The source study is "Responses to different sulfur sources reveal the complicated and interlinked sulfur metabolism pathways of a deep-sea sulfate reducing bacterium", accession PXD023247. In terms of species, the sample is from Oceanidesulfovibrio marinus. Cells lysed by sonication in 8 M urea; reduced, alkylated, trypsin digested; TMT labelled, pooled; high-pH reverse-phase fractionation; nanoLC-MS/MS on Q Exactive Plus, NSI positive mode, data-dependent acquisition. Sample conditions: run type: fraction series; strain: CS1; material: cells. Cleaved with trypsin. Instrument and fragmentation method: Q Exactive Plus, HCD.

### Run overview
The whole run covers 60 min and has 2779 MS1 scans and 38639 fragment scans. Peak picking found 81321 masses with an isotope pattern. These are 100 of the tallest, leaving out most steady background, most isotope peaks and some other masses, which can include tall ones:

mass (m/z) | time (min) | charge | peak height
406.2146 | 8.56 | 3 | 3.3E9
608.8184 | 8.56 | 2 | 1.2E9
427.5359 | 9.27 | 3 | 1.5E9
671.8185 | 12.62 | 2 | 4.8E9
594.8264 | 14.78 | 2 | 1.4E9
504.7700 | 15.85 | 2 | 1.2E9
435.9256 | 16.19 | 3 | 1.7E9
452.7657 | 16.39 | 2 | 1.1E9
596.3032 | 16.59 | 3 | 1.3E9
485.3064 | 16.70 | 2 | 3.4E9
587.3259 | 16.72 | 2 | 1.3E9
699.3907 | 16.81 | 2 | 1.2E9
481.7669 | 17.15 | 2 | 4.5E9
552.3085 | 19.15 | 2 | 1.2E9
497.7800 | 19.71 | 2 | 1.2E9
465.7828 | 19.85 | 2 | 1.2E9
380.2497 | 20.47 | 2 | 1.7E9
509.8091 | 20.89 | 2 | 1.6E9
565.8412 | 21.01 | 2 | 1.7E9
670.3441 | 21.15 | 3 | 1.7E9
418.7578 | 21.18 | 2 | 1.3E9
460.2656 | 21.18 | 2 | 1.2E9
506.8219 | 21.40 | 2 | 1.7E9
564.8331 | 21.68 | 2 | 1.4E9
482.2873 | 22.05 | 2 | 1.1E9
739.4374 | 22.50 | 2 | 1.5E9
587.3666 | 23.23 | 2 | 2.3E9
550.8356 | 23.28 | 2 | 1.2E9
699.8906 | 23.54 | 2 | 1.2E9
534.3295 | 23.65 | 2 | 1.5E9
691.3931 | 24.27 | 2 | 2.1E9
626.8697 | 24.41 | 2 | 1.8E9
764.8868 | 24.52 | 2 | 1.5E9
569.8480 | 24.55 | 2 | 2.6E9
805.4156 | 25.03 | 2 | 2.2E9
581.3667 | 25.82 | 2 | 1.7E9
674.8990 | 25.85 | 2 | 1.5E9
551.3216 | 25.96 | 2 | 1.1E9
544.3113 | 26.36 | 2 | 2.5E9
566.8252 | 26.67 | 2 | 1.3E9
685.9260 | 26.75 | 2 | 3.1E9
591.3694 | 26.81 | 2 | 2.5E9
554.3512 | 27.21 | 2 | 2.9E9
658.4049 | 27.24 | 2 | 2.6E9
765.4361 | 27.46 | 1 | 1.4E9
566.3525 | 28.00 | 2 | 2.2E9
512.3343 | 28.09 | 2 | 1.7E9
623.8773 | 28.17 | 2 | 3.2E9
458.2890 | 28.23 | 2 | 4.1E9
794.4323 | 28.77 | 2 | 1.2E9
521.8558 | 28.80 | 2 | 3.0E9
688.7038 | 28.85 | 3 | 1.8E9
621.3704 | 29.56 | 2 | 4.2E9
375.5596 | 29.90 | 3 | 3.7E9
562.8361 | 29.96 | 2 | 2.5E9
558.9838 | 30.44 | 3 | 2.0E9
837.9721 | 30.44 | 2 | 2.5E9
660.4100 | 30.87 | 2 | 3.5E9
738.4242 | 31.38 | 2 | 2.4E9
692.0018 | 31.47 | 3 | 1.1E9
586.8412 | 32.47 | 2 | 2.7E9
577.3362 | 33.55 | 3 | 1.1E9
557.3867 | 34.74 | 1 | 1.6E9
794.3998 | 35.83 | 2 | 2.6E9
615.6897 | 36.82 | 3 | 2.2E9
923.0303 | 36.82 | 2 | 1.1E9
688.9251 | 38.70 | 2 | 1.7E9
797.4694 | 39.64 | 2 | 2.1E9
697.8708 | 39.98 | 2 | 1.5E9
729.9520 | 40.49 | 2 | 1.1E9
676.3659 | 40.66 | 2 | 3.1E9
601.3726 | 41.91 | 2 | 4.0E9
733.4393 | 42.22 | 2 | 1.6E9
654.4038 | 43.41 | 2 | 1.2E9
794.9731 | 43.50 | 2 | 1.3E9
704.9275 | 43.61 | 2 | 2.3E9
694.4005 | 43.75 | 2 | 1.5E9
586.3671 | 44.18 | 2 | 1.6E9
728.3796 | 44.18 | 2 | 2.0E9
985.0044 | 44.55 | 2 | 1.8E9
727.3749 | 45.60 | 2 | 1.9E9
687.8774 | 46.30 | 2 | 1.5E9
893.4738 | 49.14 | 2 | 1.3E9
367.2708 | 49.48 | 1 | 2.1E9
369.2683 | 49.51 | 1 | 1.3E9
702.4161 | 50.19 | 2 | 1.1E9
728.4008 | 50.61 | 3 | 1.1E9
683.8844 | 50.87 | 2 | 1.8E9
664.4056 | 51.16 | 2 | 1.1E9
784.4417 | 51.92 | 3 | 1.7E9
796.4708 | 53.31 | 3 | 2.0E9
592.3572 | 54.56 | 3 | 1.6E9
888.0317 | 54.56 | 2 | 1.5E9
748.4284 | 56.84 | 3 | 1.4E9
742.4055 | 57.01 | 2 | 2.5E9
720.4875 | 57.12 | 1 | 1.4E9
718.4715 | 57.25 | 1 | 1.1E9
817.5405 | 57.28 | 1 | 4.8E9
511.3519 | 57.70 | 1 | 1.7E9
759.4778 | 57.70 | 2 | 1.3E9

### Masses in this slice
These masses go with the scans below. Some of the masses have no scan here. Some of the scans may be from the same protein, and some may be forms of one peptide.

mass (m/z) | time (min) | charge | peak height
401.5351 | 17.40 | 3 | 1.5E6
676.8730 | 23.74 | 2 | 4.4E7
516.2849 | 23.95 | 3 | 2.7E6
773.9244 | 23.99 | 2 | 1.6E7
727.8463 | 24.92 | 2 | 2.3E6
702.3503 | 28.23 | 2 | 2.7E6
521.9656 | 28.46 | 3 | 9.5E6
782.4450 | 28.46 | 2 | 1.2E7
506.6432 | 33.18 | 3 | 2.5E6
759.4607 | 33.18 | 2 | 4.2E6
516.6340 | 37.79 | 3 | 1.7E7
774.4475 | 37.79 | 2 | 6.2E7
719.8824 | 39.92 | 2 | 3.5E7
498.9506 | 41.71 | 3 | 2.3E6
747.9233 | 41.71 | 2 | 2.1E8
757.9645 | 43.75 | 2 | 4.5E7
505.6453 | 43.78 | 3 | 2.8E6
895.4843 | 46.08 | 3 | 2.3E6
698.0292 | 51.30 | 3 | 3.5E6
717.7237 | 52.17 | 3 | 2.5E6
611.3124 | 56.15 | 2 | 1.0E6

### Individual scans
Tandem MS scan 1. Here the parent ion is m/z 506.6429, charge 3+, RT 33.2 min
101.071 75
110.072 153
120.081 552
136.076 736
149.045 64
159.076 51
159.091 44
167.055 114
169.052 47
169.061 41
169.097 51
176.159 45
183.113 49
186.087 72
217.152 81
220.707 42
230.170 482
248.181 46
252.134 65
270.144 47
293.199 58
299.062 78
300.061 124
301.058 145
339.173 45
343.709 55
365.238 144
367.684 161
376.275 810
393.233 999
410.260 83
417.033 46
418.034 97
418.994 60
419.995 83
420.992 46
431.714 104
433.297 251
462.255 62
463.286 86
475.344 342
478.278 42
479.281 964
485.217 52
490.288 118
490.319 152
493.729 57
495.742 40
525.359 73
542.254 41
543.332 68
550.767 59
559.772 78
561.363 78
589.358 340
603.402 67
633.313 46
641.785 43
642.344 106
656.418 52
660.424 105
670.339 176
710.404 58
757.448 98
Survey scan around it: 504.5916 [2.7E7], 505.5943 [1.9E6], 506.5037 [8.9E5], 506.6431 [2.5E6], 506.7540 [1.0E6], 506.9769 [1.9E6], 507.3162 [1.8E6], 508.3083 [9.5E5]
Leading candidate: [TMT6plex]-LM[Oxidation]VPATGQVK[TMT6plex]
Assignment confidence: 50%
Competing matches: [TMT6plex]-IM[Oxidation]VPATGQVK[TMT6plex] (prob. 50%)
Mass alone cannot separate the I and L versions.
Identified fragments for the first candidate: 101.071 = imm(Q) | 230.170 = cleaved tag | 252.134 = internal PAT-H2O | 270.144 = internal PAT | 376.275 = y1 | 475.344 = y2 | 490.288 = b2 | 525.359 = b3-CH4SO | 561.363 = a3 | 589.358 = b3 | 603.402 = y3 | 660.424 = y4 | 757.448 = b5

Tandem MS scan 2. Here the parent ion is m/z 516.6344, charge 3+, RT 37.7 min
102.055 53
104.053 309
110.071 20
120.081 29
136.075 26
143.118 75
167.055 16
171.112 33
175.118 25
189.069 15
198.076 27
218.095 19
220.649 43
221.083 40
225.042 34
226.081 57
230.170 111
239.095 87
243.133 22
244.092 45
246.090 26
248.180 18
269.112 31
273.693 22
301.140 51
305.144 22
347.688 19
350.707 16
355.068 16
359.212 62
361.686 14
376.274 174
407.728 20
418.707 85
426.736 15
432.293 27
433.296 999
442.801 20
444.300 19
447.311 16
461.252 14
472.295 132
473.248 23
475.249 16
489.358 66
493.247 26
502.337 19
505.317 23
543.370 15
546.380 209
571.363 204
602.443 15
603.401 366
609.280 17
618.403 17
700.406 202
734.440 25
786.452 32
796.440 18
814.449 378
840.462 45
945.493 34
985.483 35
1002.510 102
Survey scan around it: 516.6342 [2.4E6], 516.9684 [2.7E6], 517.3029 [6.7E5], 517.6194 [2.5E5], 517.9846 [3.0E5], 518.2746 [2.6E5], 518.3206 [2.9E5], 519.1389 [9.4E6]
Leading candidate: [TMT6plex]-EIVENMGLGK[TMT6plex]
Assignment confidence: 99%
Identified fragments: 102.055 = imm(E) | 104.053 = imm(M) | 143.118 = internal GL-CO | 171.112 = internal GL | 189.069 = internal MG | 218.095 = internal NM-CO | 226.081 = internal EN-H2O | 230.170 = cleaved tag | 244.092 = internal EN | 246.090 = internal NM | 273.693 = y3^2+ | 359.212 = b1 | 376.274 = y1 | 433.296 = y2 | 444.300 = a2 | 472.295 = b2 | 543.370 = a3 | 546.380 = y3 | 571.363 = b3 | 603.401 = y4 | 700.406 = b4 | 734.440 = y5 | 786.452 = a5 | 796.440 = b5-H2O | 814.449 = b5 | 945.493 = b6 | 985.483 = b7-NH3 | 1002.510 = b7

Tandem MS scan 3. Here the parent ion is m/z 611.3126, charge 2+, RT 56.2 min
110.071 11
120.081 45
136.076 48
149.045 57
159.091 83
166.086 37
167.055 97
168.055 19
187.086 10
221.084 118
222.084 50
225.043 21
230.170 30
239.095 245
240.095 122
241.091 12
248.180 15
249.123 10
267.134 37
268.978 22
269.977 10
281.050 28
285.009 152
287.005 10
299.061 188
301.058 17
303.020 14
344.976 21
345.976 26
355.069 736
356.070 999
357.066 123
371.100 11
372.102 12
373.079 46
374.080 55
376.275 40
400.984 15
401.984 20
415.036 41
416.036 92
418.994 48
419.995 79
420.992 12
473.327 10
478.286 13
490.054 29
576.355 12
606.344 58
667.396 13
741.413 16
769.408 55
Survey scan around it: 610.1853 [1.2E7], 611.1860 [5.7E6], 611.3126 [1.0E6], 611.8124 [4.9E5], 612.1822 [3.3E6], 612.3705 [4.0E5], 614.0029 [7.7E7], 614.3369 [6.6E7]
Leading candidate: [TMT6plex]-TFQYWTF
Assignment confidence: 75%
Identified fragments: 120.081 = imm(F) | 136.076 = imm(Y) | 159.091 = imm(W) | 166.086 = y1 | 230.170 = cleaved tag | 249.123 = y2-H2O | 267.134 = y2 | 478.286 = b2 | 606.344 = b3 | 741.413 = a4 | 769.408 = b4

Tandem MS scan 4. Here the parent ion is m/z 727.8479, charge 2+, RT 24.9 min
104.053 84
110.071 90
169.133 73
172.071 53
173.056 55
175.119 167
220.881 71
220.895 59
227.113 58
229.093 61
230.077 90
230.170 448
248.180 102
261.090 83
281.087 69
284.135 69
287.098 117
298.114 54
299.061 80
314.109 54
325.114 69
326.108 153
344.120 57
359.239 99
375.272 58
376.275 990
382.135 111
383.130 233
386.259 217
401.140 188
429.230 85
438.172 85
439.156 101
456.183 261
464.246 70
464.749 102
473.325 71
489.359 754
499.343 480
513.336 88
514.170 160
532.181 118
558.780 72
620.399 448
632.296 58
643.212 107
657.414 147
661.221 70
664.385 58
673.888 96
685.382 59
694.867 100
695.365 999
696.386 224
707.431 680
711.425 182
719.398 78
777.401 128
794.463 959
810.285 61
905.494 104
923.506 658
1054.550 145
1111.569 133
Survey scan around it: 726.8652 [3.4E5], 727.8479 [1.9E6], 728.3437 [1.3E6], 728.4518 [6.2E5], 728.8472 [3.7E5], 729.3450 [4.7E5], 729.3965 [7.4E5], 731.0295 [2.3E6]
Leading candidate: DGGGGGMESSMLK[TMT6plex]
Assignment confidence: 99%
Identified fragments: 104.053 = imm(M) | 172.071 = internal GGG | 173.056 = b2 | 229.093 = internal GGGG | 230.077 = b3 | 230.170 = cleaved tag | 261.090 = internal ME | 287.098 = b4 | 326.108 = b5-H2O | 344.120 = b5 | 376.275 = y1 | 383.130 = b6-H2O | 401.140 = b6 | 489.359 = y2 | 514.170 = b7-H2O | 532.181 = b7 | 620.399 = y3 | 643.212 = b8-H2O | 661.221 = b8 | 707.431 = y4 | 794.463 = y5 | 905.494 = y6-H2O | 923.506 = y6 | 1054.550 = y7 | 1111.569 = y8

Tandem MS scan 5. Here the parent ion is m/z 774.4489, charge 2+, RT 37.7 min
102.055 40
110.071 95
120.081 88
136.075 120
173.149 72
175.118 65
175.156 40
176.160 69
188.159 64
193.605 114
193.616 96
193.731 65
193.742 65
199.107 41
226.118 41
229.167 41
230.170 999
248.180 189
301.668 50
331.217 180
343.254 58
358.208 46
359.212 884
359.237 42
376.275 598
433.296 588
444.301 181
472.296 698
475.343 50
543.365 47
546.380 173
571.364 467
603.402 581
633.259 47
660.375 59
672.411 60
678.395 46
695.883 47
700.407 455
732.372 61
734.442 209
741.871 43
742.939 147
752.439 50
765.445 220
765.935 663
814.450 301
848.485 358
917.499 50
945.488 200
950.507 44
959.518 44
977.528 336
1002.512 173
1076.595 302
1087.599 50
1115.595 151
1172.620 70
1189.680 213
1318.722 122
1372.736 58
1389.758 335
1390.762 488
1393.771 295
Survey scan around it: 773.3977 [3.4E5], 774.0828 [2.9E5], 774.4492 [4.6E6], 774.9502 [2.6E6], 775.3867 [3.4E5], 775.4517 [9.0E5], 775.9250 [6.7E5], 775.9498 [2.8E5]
The same neutral mass as scan 2, at another charge and at about the same time. Shared peaks include scan 2's b5, b6, b7, y1, y2, y3, y4 and y5.
Leading candidate: [TMT6plex]-EIVENMGLGK[TMT6plex]
Assignment confidence: 99%
Identified fragments: 102.055 = imm(E) | 230.170 = cleaved tag | 331.217 = a1 | 359.212 = b1 | 376.275 = y1 | 433.296 = y2 | 444.301 = a2 | 472.296 = b2 | 543.365 = a3 | 546.380 = y3 | 571.364 = b3 | 603.402 = y4 | 672.411 = a4 | 700.407 = b4 | 734.442 = y5 | 765.445 = prec-H2O^2+ | 765.935 = prec-NH3^2+ | 814.450 = b5 | 848.485 = y6 | 917.499 = a6 | 945.488 = b6 | 959.518 = y7-H2O | 977.528 = y7 | 1002.512 = b7 | 1076.595 = y8 | 1087.599 = a8 | 1115.595 = b8 | 1172.620 = b9 | 1189.680 = y9

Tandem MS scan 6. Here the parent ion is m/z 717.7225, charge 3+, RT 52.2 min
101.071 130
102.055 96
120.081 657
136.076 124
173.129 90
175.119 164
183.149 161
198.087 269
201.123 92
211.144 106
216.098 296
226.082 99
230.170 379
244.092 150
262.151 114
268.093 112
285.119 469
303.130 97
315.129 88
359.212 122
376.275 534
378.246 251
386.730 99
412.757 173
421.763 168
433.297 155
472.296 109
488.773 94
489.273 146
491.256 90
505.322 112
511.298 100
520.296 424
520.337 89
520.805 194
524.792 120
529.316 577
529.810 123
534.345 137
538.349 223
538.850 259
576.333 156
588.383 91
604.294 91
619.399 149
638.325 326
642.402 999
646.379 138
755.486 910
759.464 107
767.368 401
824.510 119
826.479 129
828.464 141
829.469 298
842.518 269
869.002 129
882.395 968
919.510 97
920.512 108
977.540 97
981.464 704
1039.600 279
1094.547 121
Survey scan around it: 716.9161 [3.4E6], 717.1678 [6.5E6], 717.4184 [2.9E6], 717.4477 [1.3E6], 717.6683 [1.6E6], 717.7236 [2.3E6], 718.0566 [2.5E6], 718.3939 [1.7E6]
Leading candidate: [TMT6plex]-AIDLLSQSLVN[Deamidated]EFTQSR
Assignment confidence: 99%
Identified fragments: 101.071 = imm(Q) | 102.055 = imm(E) | 120.081 = imm(F) | 173.129 = internal LS-CO | 175.119 = y1 | 198.087 = internal SQ-H2O | 201.123 = internal LS | 216.098 = internal SQ | 230.170 = cleaved tag | 262.151 = y2 | 285.119 = internal SQS-H2O | 303.130 = internal SQS | 491.256 = y4 | 529.316 = b3 | 638.325 = y5 | 642.402 = b4 | 755.486 = b5 | 767.368 = y6 | 824.510 = b6-H2O | 842.518 = b6 | 882.395 = y7 | 981.464 = y8 | 1039.600 = b8-H2O | 1094.547 = y9

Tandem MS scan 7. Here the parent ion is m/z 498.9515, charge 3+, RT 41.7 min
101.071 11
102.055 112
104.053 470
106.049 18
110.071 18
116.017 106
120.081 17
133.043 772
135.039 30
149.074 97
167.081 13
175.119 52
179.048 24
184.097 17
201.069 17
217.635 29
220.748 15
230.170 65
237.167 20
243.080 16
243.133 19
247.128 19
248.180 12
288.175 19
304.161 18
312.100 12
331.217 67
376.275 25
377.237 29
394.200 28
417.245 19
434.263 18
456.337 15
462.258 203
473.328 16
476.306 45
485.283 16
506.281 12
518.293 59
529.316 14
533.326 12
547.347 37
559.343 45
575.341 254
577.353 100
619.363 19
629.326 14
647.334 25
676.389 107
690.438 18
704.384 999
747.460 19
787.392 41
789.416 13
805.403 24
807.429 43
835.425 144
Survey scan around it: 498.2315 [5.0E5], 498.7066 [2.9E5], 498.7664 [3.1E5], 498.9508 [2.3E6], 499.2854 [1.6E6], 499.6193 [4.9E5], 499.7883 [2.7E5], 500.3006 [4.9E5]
Leading candidate: [TMT6plex]-FVTLGTETLER
Assignment confidence: 90%
Identified fragments: 102.055 = imm(E) | 120.081 = imm(F) | 175.119 = y1 | 230.170 = cleaved tag | 304.161 = y2 | 377.237 = b1 | 394.200 = y7-H2O^2+ | 417.245 = y3 | 476.306 = b2 | 518.293 = y4 | 559.343 = b3-H2O | 577.353 = b3 | 629.326 = y5-H2O | 647.334 = y5 | 690.438 = b4 | 747.460 = b5 | 787.392 = y7-H2O | 805.403 = y7

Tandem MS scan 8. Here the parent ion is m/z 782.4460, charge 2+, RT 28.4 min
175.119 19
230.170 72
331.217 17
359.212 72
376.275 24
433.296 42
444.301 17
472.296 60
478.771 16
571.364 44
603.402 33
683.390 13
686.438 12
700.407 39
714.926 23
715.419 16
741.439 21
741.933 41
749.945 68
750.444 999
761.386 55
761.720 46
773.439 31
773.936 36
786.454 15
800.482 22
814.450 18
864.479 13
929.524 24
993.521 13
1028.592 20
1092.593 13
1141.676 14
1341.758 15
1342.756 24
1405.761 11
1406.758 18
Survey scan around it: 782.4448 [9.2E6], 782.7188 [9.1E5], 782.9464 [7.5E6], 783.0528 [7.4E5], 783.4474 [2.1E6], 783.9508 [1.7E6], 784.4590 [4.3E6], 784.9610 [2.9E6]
Relative to scan 5, this peptide measures about 15.99 Da heavier. Shared peaks include scan 5's b1, b2, b3, b4, b5, y1, y2 and y4. Moved by the same mass: scan 5's y6 to 864.479, y7 to 993.521, y8 to 1092.593.
Leading candidate: [TMT6plex]-EIVENM[Oxidation]GLGK[TMT6plex]
Assignment confidence: 99%
Identified fragments: 230.170 = cleaved tag | 331.217 = a1 | 359.212 = b1 | 376.275 = y1 | 433.296 = y2 | 444.301 = a2 | 472.296 = b2 | 571.364 = b3 | 603.402 = y4 | 686.438 = y5-CH4SO | 700.407 = b4 | 750.444 = prec-CH4SO^2+ | 773.439 = prec-H2O^2+ | 773.936 = prec-NH3^2+ | 786.454 = a5 | 800.482 = y6-CH4SO | 814.450 = b5 | 864.479 = y6 | 929.524 = y7-CH4SO | 993.521 = y7 | 1028.592 = y8-CH4SO | 1092.593 = y8 | 1141.676 = y9-CH4SO

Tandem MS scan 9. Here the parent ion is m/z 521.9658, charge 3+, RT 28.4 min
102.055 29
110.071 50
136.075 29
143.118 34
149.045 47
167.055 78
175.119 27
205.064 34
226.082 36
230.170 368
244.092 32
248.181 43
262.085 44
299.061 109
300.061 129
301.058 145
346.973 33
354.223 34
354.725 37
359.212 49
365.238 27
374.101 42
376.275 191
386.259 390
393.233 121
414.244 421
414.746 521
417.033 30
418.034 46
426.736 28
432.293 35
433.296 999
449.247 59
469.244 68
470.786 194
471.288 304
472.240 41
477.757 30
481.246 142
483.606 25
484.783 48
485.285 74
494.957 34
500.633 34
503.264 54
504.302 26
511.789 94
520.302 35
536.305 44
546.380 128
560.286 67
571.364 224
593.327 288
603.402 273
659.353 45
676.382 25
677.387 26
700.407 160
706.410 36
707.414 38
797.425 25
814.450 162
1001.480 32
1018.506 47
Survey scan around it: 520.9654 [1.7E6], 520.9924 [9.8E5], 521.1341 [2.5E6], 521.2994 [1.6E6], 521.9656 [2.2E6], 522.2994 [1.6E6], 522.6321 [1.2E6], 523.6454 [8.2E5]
The same neutral mass as scan 8, at another charge and at about the same time. The peaks in common include that scan's b1, b3, b4, b5, y1, y2 and y4.
Leading candidate: [TMT6plex]-EIVENM[Oxidation]GLGK[TMT6plex]
Assignment confidence: 99%
Identified fragments: 102.055 = imm(E) | 230.170 = cleaved tag | 359.212 = b1 | 376.275 = y1 | 433.296 = y2 | 500.633 = prec-CH4SO^3+ | 546.380 = y3 | 571.364 = b3 | 603.402 = y4 | 700.407 = b4 | 797.425 = b5-NH3 | 814.450 = b5 | 1001.480 = b7-NH3 | 1018.506 = b7

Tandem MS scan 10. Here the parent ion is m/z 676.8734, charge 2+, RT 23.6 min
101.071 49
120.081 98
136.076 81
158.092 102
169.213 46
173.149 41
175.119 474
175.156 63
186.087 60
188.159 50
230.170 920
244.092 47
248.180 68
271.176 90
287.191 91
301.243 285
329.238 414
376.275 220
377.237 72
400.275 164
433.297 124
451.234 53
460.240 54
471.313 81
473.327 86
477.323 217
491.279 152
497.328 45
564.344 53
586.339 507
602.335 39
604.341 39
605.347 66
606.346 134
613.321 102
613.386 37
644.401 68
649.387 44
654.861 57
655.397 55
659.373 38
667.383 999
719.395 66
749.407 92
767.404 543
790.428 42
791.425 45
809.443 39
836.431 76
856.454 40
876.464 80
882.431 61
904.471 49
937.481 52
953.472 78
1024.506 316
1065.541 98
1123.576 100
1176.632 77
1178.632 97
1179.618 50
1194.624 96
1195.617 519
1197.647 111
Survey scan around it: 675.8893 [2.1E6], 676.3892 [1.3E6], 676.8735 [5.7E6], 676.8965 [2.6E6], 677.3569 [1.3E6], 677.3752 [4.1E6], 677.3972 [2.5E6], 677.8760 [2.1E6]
Leading candidate: [TMT6plex]-VAADYSTQLR
Assignment confidence: 99%
Identified fragments: 101.071 = imm(Q) | 136.076 = imm(Y) | 158.092 = y1-NH3 | 175.119 = y1 | 230.170 = cleaved tag | 271.176 = y2-NH3 | 301.243 = a1 | 329.238 = b1 | 400.275 = b2 | 471.313 = b3 | 586.339 = b4 | 604.341 = y5 | 749.407 = b5 | 767.404 = y6 | 836.431 = b6 | 882.431 = y7 | 937.481 = b7 | 953.472 = y8 | 1024.506 = y9 | 1065.541 = b8 | 1178.632 = b9

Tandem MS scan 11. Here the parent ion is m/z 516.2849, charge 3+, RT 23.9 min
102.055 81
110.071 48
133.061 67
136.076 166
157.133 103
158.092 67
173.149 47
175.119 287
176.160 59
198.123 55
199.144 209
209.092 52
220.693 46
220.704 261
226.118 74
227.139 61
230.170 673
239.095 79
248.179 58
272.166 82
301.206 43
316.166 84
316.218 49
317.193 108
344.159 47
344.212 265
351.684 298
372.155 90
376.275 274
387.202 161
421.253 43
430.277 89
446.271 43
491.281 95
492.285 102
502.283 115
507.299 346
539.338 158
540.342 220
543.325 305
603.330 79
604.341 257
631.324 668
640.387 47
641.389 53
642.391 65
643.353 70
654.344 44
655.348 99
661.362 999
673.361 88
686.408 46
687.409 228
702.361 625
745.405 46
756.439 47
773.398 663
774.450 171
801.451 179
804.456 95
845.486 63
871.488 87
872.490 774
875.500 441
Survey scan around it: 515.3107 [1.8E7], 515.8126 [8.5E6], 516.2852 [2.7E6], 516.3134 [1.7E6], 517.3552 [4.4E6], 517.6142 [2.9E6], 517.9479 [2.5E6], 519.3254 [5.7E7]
Leading candidate: [TMT6plex]-ASGGEAALGSSLAAR
Assignment confidence: 99%
Identified fragments: 102.055 = imm(E) | 158.092 = y1-NH3 | 175.119 = y1 | 230.170 = cleaved tag | 301.206 = b1 | 317.193 = y3 | 430.277 = y4 | 502.283 = b4 | 603.330 = a5 | 604.341 = y6 | 631.324 = b5 | 643.353 = y7-H2O | 661.362 = y7 | 702.361 = b6 | 745.405 = a7 | 756.439 = y8-H2O | 773.398 = b7 | 774.450 = y8 | 845.486 = y9

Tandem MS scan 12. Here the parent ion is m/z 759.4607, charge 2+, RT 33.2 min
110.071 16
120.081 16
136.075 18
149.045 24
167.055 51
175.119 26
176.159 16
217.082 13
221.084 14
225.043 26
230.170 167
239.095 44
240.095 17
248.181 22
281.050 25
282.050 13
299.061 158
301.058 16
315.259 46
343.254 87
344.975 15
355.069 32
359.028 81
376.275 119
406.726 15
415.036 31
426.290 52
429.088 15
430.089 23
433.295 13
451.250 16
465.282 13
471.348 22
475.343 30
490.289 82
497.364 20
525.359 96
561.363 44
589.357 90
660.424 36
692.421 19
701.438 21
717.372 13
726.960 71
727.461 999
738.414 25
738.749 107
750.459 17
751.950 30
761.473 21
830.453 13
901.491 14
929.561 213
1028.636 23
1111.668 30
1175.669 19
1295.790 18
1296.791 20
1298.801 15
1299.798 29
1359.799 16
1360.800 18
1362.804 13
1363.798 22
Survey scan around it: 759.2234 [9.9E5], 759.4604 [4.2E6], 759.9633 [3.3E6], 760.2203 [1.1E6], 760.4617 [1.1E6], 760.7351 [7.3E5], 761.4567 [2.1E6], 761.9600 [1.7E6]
Leading candidate: [TMT6plex]-LM[Oxidation]VPATGQVK[TMT6plex]
Assignment confidence: 50%
Competing matches: [TMT6plex]-IM[Oxidation]VPATGQVK[TMT6plex] (prob. 50%)
Mass alone cannot separate the I and L versions.
Identified fragments for the first candidate: 230.170 = cleaved tag | 315.259 = a1 | 343.254 = b1 | 376.275 = y1 | 426.290 = b2-CH4SO | 465.282 = y7^2+ | 475.343 = y2 | 490.289 = b2 | 525.359 = b3-CH4SO | 561.363 = a3 | 589.357 = b3 | 660.424 = y4 | 727.461 = prec-CH4SO^2+ | 750.459 = prec-H2O^2+ | 761.473 = y5 | 929.561 = y7 | 1028.636 = y8 | 1111.668 = y9-CH4SO | 1175.669 = y9

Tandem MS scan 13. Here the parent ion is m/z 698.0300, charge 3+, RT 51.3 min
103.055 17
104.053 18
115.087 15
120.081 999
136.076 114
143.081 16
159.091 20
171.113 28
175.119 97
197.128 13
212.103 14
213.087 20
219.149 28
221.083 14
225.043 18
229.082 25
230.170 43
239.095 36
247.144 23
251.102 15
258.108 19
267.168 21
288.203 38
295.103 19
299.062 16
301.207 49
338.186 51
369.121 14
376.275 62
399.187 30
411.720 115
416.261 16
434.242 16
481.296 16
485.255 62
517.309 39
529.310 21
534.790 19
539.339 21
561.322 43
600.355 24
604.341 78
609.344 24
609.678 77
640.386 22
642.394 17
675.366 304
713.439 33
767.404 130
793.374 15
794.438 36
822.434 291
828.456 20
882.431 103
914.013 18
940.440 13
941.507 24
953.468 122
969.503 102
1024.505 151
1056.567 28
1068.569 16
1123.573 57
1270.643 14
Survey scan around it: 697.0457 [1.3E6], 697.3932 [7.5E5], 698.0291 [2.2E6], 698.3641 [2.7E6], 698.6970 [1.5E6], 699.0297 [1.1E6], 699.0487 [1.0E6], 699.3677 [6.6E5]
Against scan 10, this peptide measures about 739.34 Da heavier. Shared peaks include scan 10's y1, y5, y6, y7, y8 and y9. Moved by the same mass: scan 10's b1 to 1068.569 (b7 here).
Leading candidate: [TMT6plex]-APYNFFVAADYSTQLR
Assignment confidence: 99%
Identified fragments: 115.087 = internal AA-CO | 120.081 = imm(F) | 136.076 = imm(Y) | 143.081 = internal AA | 171.113 = internal VA | 175.119 = y1 | 219.149 = internal FV-CO | 230.170 = cleaved tag | 247.144 = internal FV | 251.102 = internal YS | 258.108 = internal AAD | 288.203 = y2 | 301.207 = b1 | 416.261 = y3 | 517.309 = y4 | 561.322 = b3 | 604.341 = y5 | 675.366 = b4 | 767.404 = y6 | 794.438 = a5 | 822.434 = b5 | 882.431 = y7 | 941.507 = a6 | 953.468 = y8 | 969.503 = b6 | 1024.505 = y9 | 1068.569 = b7 | 1123.573 = y10 | 1270.643 = y11

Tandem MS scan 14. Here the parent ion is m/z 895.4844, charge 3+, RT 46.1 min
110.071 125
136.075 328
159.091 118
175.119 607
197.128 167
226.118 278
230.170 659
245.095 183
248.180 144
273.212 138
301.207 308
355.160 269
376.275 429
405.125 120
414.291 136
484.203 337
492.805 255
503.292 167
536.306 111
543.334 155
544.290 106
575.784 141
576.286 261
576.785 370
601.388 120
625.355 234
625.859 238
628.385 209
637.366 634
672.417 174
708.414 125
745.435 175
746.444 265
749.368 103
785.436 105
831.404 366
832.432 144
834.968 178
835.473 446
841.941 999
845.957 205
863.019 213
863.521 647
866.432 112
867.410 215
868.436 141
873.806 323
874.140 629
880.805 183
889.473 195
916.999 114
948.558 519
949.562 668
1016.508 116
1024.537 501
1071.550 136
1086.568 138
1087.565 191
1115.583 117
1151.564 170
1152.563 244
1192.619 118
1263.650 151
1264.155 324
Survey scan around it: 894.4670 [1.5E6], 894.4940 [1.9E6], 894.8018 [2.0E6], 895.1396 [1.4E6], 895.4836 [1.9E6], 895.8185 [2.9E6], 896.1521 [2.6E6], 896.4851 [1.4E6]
Leading candidate: [TMT6plex]-ALEALTRPC[Carbamidomethyl]TVQVYTDSLYVR
Assignment confidence: 90%
Identified fragments: 136.075 = imm(Y) | 175.119 = y1 | 230.170 = cleaved tag | 273.212 = a1 | 301.207 = b1 | 414.291 = b2 | 492.805 = b7^2+ | 543.334 = b3 | 637.366 = y5 | 785.436 = b12^2+ | 834.968 = b13^2+ | 889.473 = prec-H2O^3+ | 1016.508 = y8 | 1024.537 = b16^2+ | 1071.550 = y18^2+ | 1115.583 = y9 | 1192.619 = y20^2+

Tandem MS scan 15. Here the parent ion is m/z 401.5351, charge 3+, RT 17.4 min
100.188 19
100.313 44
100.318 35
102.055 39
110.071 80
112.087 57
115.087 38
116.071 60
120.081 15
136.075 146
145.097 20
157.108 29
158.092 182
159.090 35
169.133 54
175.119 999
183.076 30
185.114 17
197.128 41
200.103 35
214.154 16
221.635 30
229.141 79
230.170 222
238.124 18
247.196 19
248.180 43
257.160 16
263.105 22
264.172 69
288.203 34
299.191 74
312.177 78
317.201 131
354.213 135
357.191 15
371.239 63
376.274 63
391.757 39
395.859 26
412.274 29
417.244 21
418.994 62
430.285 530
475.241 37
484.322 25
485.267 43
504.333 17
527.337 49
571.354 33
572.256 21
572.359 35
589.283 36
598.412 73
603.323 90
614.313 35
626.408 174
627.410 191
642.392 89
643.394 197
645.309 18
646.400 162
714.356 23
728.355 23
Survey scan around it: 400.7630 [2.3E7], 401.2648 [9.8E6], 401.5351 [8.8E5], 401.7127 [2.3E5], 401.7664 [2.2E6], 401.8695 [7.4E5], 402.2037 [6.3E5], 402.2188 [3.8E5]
Leading candidate: none found

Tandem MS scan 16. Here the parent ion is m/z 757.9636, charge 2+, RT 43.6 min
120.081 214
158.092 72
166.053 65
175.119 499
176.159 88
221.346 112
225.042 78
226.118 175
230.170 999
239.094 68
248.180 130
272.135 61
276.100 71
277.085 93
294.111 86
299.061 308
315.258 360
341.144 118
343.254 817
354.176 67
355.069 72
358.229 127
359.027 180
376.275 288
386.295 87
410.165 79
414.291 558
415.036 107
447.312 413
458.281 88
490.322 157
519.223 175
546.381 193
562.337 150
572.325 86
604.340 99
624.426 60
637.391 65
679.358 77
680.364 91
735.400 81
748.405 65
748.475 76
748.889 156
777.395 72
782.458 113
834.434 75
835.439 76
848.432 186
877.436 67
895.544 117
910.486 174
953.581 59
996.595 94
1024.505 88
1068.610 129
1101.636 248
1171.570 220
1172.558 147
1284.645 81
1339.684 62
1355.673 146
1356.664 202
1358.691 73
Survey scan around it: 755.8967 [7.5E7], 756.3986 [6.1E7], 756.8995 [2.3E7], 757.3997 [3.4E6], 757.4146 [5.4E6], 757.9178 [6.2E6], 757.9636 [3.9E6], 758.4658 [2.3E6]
Leading candidate: [TMT6plex]-LAPLTLDDAK[TMT6plex]
Assignment confidence: 99%
Identified fragments: 230.170 = cleaved tag | 315.258 = a1 | 343.254 = b1 | 376.275 = y1 | 386.295 = a2 | 414.291 = b2 | 447.312 = y2 | 562.337 = y3 | 624.426 = b4 | 953.581 = b7 | 1068.610 = b8 | 1101.636 = y8

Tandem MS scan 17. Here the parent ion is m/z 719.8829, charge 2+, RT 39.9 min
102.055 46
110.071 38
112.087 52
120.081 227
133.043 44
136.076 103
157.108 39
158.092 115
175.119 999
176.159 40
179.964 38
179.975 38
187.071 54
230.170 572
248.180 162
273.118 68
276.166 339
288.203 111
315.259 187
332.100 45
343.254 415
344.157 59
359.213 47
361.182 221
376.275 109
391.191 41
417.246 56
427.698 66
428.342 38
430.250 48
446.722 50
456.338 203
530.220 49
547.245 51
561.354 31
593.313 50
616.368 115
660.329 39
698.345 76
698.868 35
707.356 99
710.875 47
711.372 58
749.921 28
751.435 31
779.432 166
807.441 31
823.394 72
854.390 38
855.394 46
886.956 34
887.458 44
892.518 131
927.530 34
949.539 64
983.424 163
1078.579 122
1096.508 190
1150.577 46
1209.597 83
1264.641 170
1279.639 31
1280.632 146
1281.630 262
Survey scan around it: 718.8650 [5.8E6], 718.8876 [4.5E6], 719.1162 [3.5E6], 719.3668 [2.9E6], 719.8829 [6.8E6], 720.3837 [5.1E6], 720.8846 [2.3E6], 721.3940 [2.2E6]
Leading candidate: [TMT6plex]-LIC[Carbamidomethyl]YIGEADR
Assignment confidence: 99%
Identified fragments: 102.055 = imm(E) | 112.087 = imm(R-NH3) | 133.043 = imm(C(cam)) | 136.076 = imm(Y) | 157.108 = y1-H2O | 158.092 = y1-NH3 | 175.119 = y1 | 187.071 = internal GE | 230.170 = cleaved tag | 273.118 = y2-NH3 | 315.259 = a1 | 343.254 = b1 | 344.157 = y3-NH3 | 361.182 = y3 | 428.342 = a2 | 456.338 = b2 | 530.220 = y5-NH3 | 547.245 = y5 | 616.368 = b3 | 660.329 = y6 | 710.875 = prec-H2O^2+ | 711.372 = prec-NH3^2+ | 751.435 = a4 | 779.432 = b4 | 823.394 = y7 | 892.518 = b5 | 949.539 = b6 | 983.424 = y8 | 1078.579 = b7 | 1096.508 = y9 | 1264.641 = b9

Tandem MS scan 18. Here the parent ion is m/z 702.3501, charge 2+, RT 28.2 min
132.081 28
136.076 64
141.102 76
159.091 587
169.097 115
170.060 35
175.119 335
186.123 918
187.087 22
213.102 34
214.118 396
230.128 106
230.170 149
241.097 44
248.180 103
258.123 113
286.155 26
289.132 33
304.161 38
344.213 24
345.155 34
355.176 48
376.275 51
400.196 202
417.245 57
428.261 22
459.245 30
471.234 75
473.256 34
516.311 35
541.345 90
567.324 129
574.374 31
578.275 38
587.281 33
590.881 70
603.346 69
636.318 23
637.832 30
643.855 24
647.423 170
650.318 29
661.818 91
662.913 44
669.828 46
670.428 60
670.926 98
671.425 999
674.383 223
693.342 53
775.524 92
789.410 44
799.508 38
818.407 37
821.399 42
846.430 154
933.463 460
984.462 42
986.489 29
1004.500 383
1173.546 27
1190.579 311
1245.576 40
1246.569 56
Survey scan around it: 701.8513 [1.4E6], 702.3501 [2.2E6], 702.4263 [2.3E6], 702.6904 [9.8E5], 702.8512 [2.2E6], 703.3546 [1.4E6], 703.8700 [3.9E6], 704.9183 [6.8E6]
Leading candidate: NVWASGDASVLER
Assignment confidence: 99%
Identified fragments: 159.091 = imm(W) | 175.119 = y1 | 186.123 = a2 | 214.118 = b2 | 230.128 = internal WA-CO | 258.123 = internal WA | 286.155 = internal VW | 304.161 = y2 | 345.155 = internal WAS | 400.196 = b3 | 417.245 = y3 | 471.234 = b4 | 516.311 = y4 | 587.281 = y11-NH3^2+ | 603.346 = y5 | 636.318 = y12-H2O^2+ | 674.383 = y6 | 693.342 = prec-H2O^2+ | 789.410 = y7 | 846.430 = y8 | 933.463 = y9 | 986.489 = y10-H2O | 1004.500 = y10 | 1173.546 = y11-NH3 | 1190.579 = y11

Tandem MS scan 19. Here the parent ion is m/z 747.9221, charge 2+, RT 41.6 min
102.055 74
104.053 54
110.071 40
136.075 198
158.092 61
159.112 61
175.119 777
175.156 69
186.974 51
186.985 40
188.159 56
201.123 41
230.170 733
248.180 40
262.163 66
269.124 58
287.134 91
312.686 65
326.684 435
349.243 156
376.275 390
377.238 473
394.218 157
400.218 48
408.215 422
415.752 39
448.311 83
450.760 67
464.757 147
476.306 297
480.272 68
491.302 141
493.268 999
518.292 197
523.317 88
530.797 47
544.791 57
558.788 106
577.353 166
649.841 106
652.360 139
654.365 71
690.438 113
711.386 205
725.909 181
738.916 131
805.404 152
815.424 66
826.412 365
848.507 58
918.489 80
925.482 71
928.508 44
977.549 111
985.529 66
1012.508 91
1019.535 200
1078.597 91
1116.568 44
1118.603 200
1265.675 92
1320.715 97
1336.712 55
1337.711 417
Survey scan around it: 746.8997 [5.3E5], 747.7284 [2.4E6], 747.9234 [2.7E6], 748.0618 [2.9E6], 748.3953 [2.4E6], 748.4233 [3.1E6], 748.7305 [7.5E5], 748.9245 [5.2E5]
The same neutral mass as scan 7, at another charge and at about the same time. Shared peaks include that scan's b1, b2, b3, b4, y1, y4 and y7.
Leading candidate: [TMT6plex]-FVTLGTETLER
Assignment confidence: 99%
Identified fragments: 102.055 = imm(E) | 158.092 = y1-NH3 | 175.119 = y1 | 230.170 = cleaved tag | 287.134 = y2-NH3 | 349.243 = a1 | 377.238 = b1 | 400.218 = y3-NH3 | 448.311 = a2 | 476.306 = b2 | 518.292 = y4 | 577.353 = b3 | 690.438 = b4 | 738.916 = prec-H2O^2+ | 805.404 = y7 | 848.507 = b6 | 918.489 = y8 | 977.549 = b7 | 1019.535 = y9 | 1078.597 = b8 | 1118.603 = y10 | 1320.715 = b10
Another precursor seems to contribute: [TMT6plex]-VGHEYLGMLSVDGYDK[TMT6plex] (3+), giving 376.275 = y1 | 491.302 = y2 | 523.317 = b3 | 652.360 = b4 | 654.365 = y3 | 711.386 = y4 | 815.424 = b5 | 826.412 = y5 | 925.482 = y6 | 928.508 = b6 | 985.529 = b7 | 1012.508 = y7 | 1116.568 = b8

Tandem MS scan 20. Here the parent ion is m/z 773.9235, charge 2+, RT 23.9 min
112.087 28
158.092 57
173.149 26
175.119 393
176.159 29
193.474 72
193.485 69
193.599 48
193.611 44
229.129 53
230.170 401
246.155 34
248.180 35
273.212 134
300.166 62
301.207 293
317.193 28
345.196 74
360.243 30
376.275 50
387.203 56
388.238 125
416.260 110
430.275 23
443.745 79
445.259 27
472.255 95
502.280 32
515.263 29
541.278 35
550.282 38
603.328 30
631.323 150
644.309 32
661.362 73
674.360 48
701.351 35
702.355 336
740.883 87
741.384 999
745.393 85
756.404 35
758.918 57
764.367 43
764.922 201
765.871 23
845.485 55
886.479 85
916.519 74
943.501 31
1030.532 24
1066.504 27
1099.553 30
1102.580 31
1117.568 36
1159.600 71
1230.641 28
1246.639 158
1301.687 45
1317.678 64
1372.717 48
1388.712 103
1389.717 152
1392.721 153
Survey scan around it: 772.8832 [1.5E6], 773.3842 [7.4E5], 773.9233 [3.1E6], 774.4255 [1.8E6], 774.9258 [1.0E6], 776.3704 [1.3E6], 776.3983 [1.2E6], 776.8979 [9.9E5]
The same neutral mass as scan 11, at another charge and at about the same time. Shared peaks include that scan's b4, b5, b6, y1, y3, y4, y7 and y9.
Leading candidate: [TMT6plex]-ASGGEAALGSSLAAR
Assignment confidence: 99%
Identified fragments: 112.087 = imm(R-NH3) | 158.092 = y1-NH3 | 175.119 = y1 | 229.129 = y2-NH3 | 230.170 = cleaved tag | 246.155 = y2 | 273.212 = a1 | 300.166 = y3-NH3 | 301.207 = b1 | 317.193 = y3 | 360.243 = a2 | 388.238 = b2 | 430.275 = y4 | 445.259 = b3 | 502.280 = b4 | 603.328 = a5 | 631.323 = b5 | 661.362 = y7 | 674.360 = a6 | 702.355 = b6 | 764.922 = prec-H2O^2+ | 845.485 = y9 | 886.479 = b8 | 916.519 = y10 | 943.501 = b9 | 1030.532 = b10 | 1099.553 = b11-H2O | 1102.580 = y12 | 1117.568 = b11 | 1159.600 = y13 | 1230.641 = b12 | 1246.639 = y14 | 1301.687 = b13 | 1372.717 = b14

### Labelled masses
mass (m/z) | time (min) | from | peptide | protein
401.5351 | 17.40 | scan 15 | unassigned | -
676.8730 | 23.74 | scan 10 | [TMT6plex]-VAADYSTQLR | ABC transporter substrate-binding protein (A0ABX6NNF5)
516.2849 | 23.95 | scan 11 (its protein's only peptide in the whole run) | [TMT6plex]-ASGGEAALGSSLAAR | RsmB/NOP family class I SAM-dependent RNA methyltransferase (A0ABX6NI16) (rests on one peptide)
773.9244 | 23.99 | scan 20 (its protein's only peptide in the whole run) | [TMT6plex]-ASGGEAALGSSLAAR | RsmB/NOP family class I SAM-dependent RNA methyltransferase (A0ABX6NI16) (rests on one peptide)
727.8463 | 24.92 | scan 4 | DGGGGGMESSMLK[TMT6plex] | Curli production assembly/transport component CsgG (A0ABX6NI27)
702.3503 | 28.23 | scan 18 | NVWASGDASVLER | Curli production assembly/transport component CsgG (A0ABX6NI27)
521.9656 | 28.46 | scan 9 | [TMT6plex]-EIVENM[Oxidation]GLGK[TMT6plex] | NADH-quinone oxidoreductase subunit M (A0A6P1ZKV0)
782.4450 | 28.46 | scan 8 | [TMT6plex]-EIVENM[Oxidation]GLGK[TMT6plex] | NADH-quinone oxidoreductase subunit M (A0A6P1ZKV0)
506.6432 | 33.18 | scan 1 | [TMT6plex]-LM[Oxidation]VPATGQVK[TMT6plex] (I or L uncertain) | Curli production assembly/transport component CsgG (A0ABX6NI27)
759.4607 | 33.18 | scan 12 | [TMT6plex]-LM[Oxidation]VPATGQVK[TMT6plex] (I or L uncertain) | Curli production assembly/transport component CsgG (A0ABX6NI27)
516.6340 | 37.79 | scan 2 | [TMT6plex]-EIVENMGLGK[TMT6plex] | NADH-quinone oxidoreductase subunit M (A0A6P1ZKV0)
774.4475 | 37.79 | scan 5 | [TMT6plex]-EIVENMGLGK[TMT6plex] | NADH-quinone oxidoreductase subunit M (A0A6P1ZKV0)
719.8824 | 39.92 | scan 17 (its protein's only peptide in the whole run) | [TMT6plex]-LIC[Carbamidomethyl]YIGEADR | DUF190 domain-containing protein (A0A6P1ZK95) (rests on one peptide)
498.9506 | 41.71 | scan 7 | [TMT6plex]-FVTLGTETLER | ABC transporter substrate-binding protein (A0ABX6NNF5)
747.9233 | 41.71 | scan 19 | [TMT6plex]-FVTLGTETLER | ABC transporter substrate-binding protein (A0ABX6NNF5)
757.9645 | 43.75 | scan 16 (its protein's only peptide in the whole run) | [TMT6plex]-LAPLTLDDAK[TMT6plex] | CoA-binding protein (A0ABX6NE19) (rests on one peptide)
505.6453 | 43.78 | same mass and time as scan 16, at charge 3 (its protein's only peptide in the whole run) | [TMT6plex]-LAPLTLDDAK[TMT6plex] | CoA-binding protein (A0ABX6NE19) (rests on one peptide)
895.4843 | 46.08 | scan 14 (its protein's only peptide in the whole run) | [TMT6plex]-ALEALTRPC[Carbamidomethyl]TVQVYTDSLYVR | rnhA (rests on one peptide)
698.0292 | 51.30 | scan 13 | [TMT6plex]-APYNFFVAADYSTQLR | ABC transporter substrate-binding protein (A0ABX6NNF5)
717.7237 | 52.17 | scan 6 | [TMT6plex]-AIDLLSQSLVN[Deamidated]EFTQSR | Curli production assembly/transport component CsgG (A0ABX6NI27)
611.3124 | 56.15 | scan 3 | [TMT6plex]-TFQYWTF (uncertain) | NADH-quinone oxidoreductase subunit M (A0A6P1ZKV0), if the peptide is right

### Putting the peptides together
- Scans 1, 4, 6, 12 and 18: 4 peptides of Curli production assembly/transport component CsgG (E8L03_15730, A0ABX6NI27). These scans cover residues 162-178, 196-208, 257-266 and 278-290 of its 424 residues.
- Scans 7, 10, 13 and 19: 3 peptides of ABC transporter substrate-binding protein (E8L03_20535, A0ABX6NNF5). These scans cover residues 147-162 and 385-395 of its 402 residues.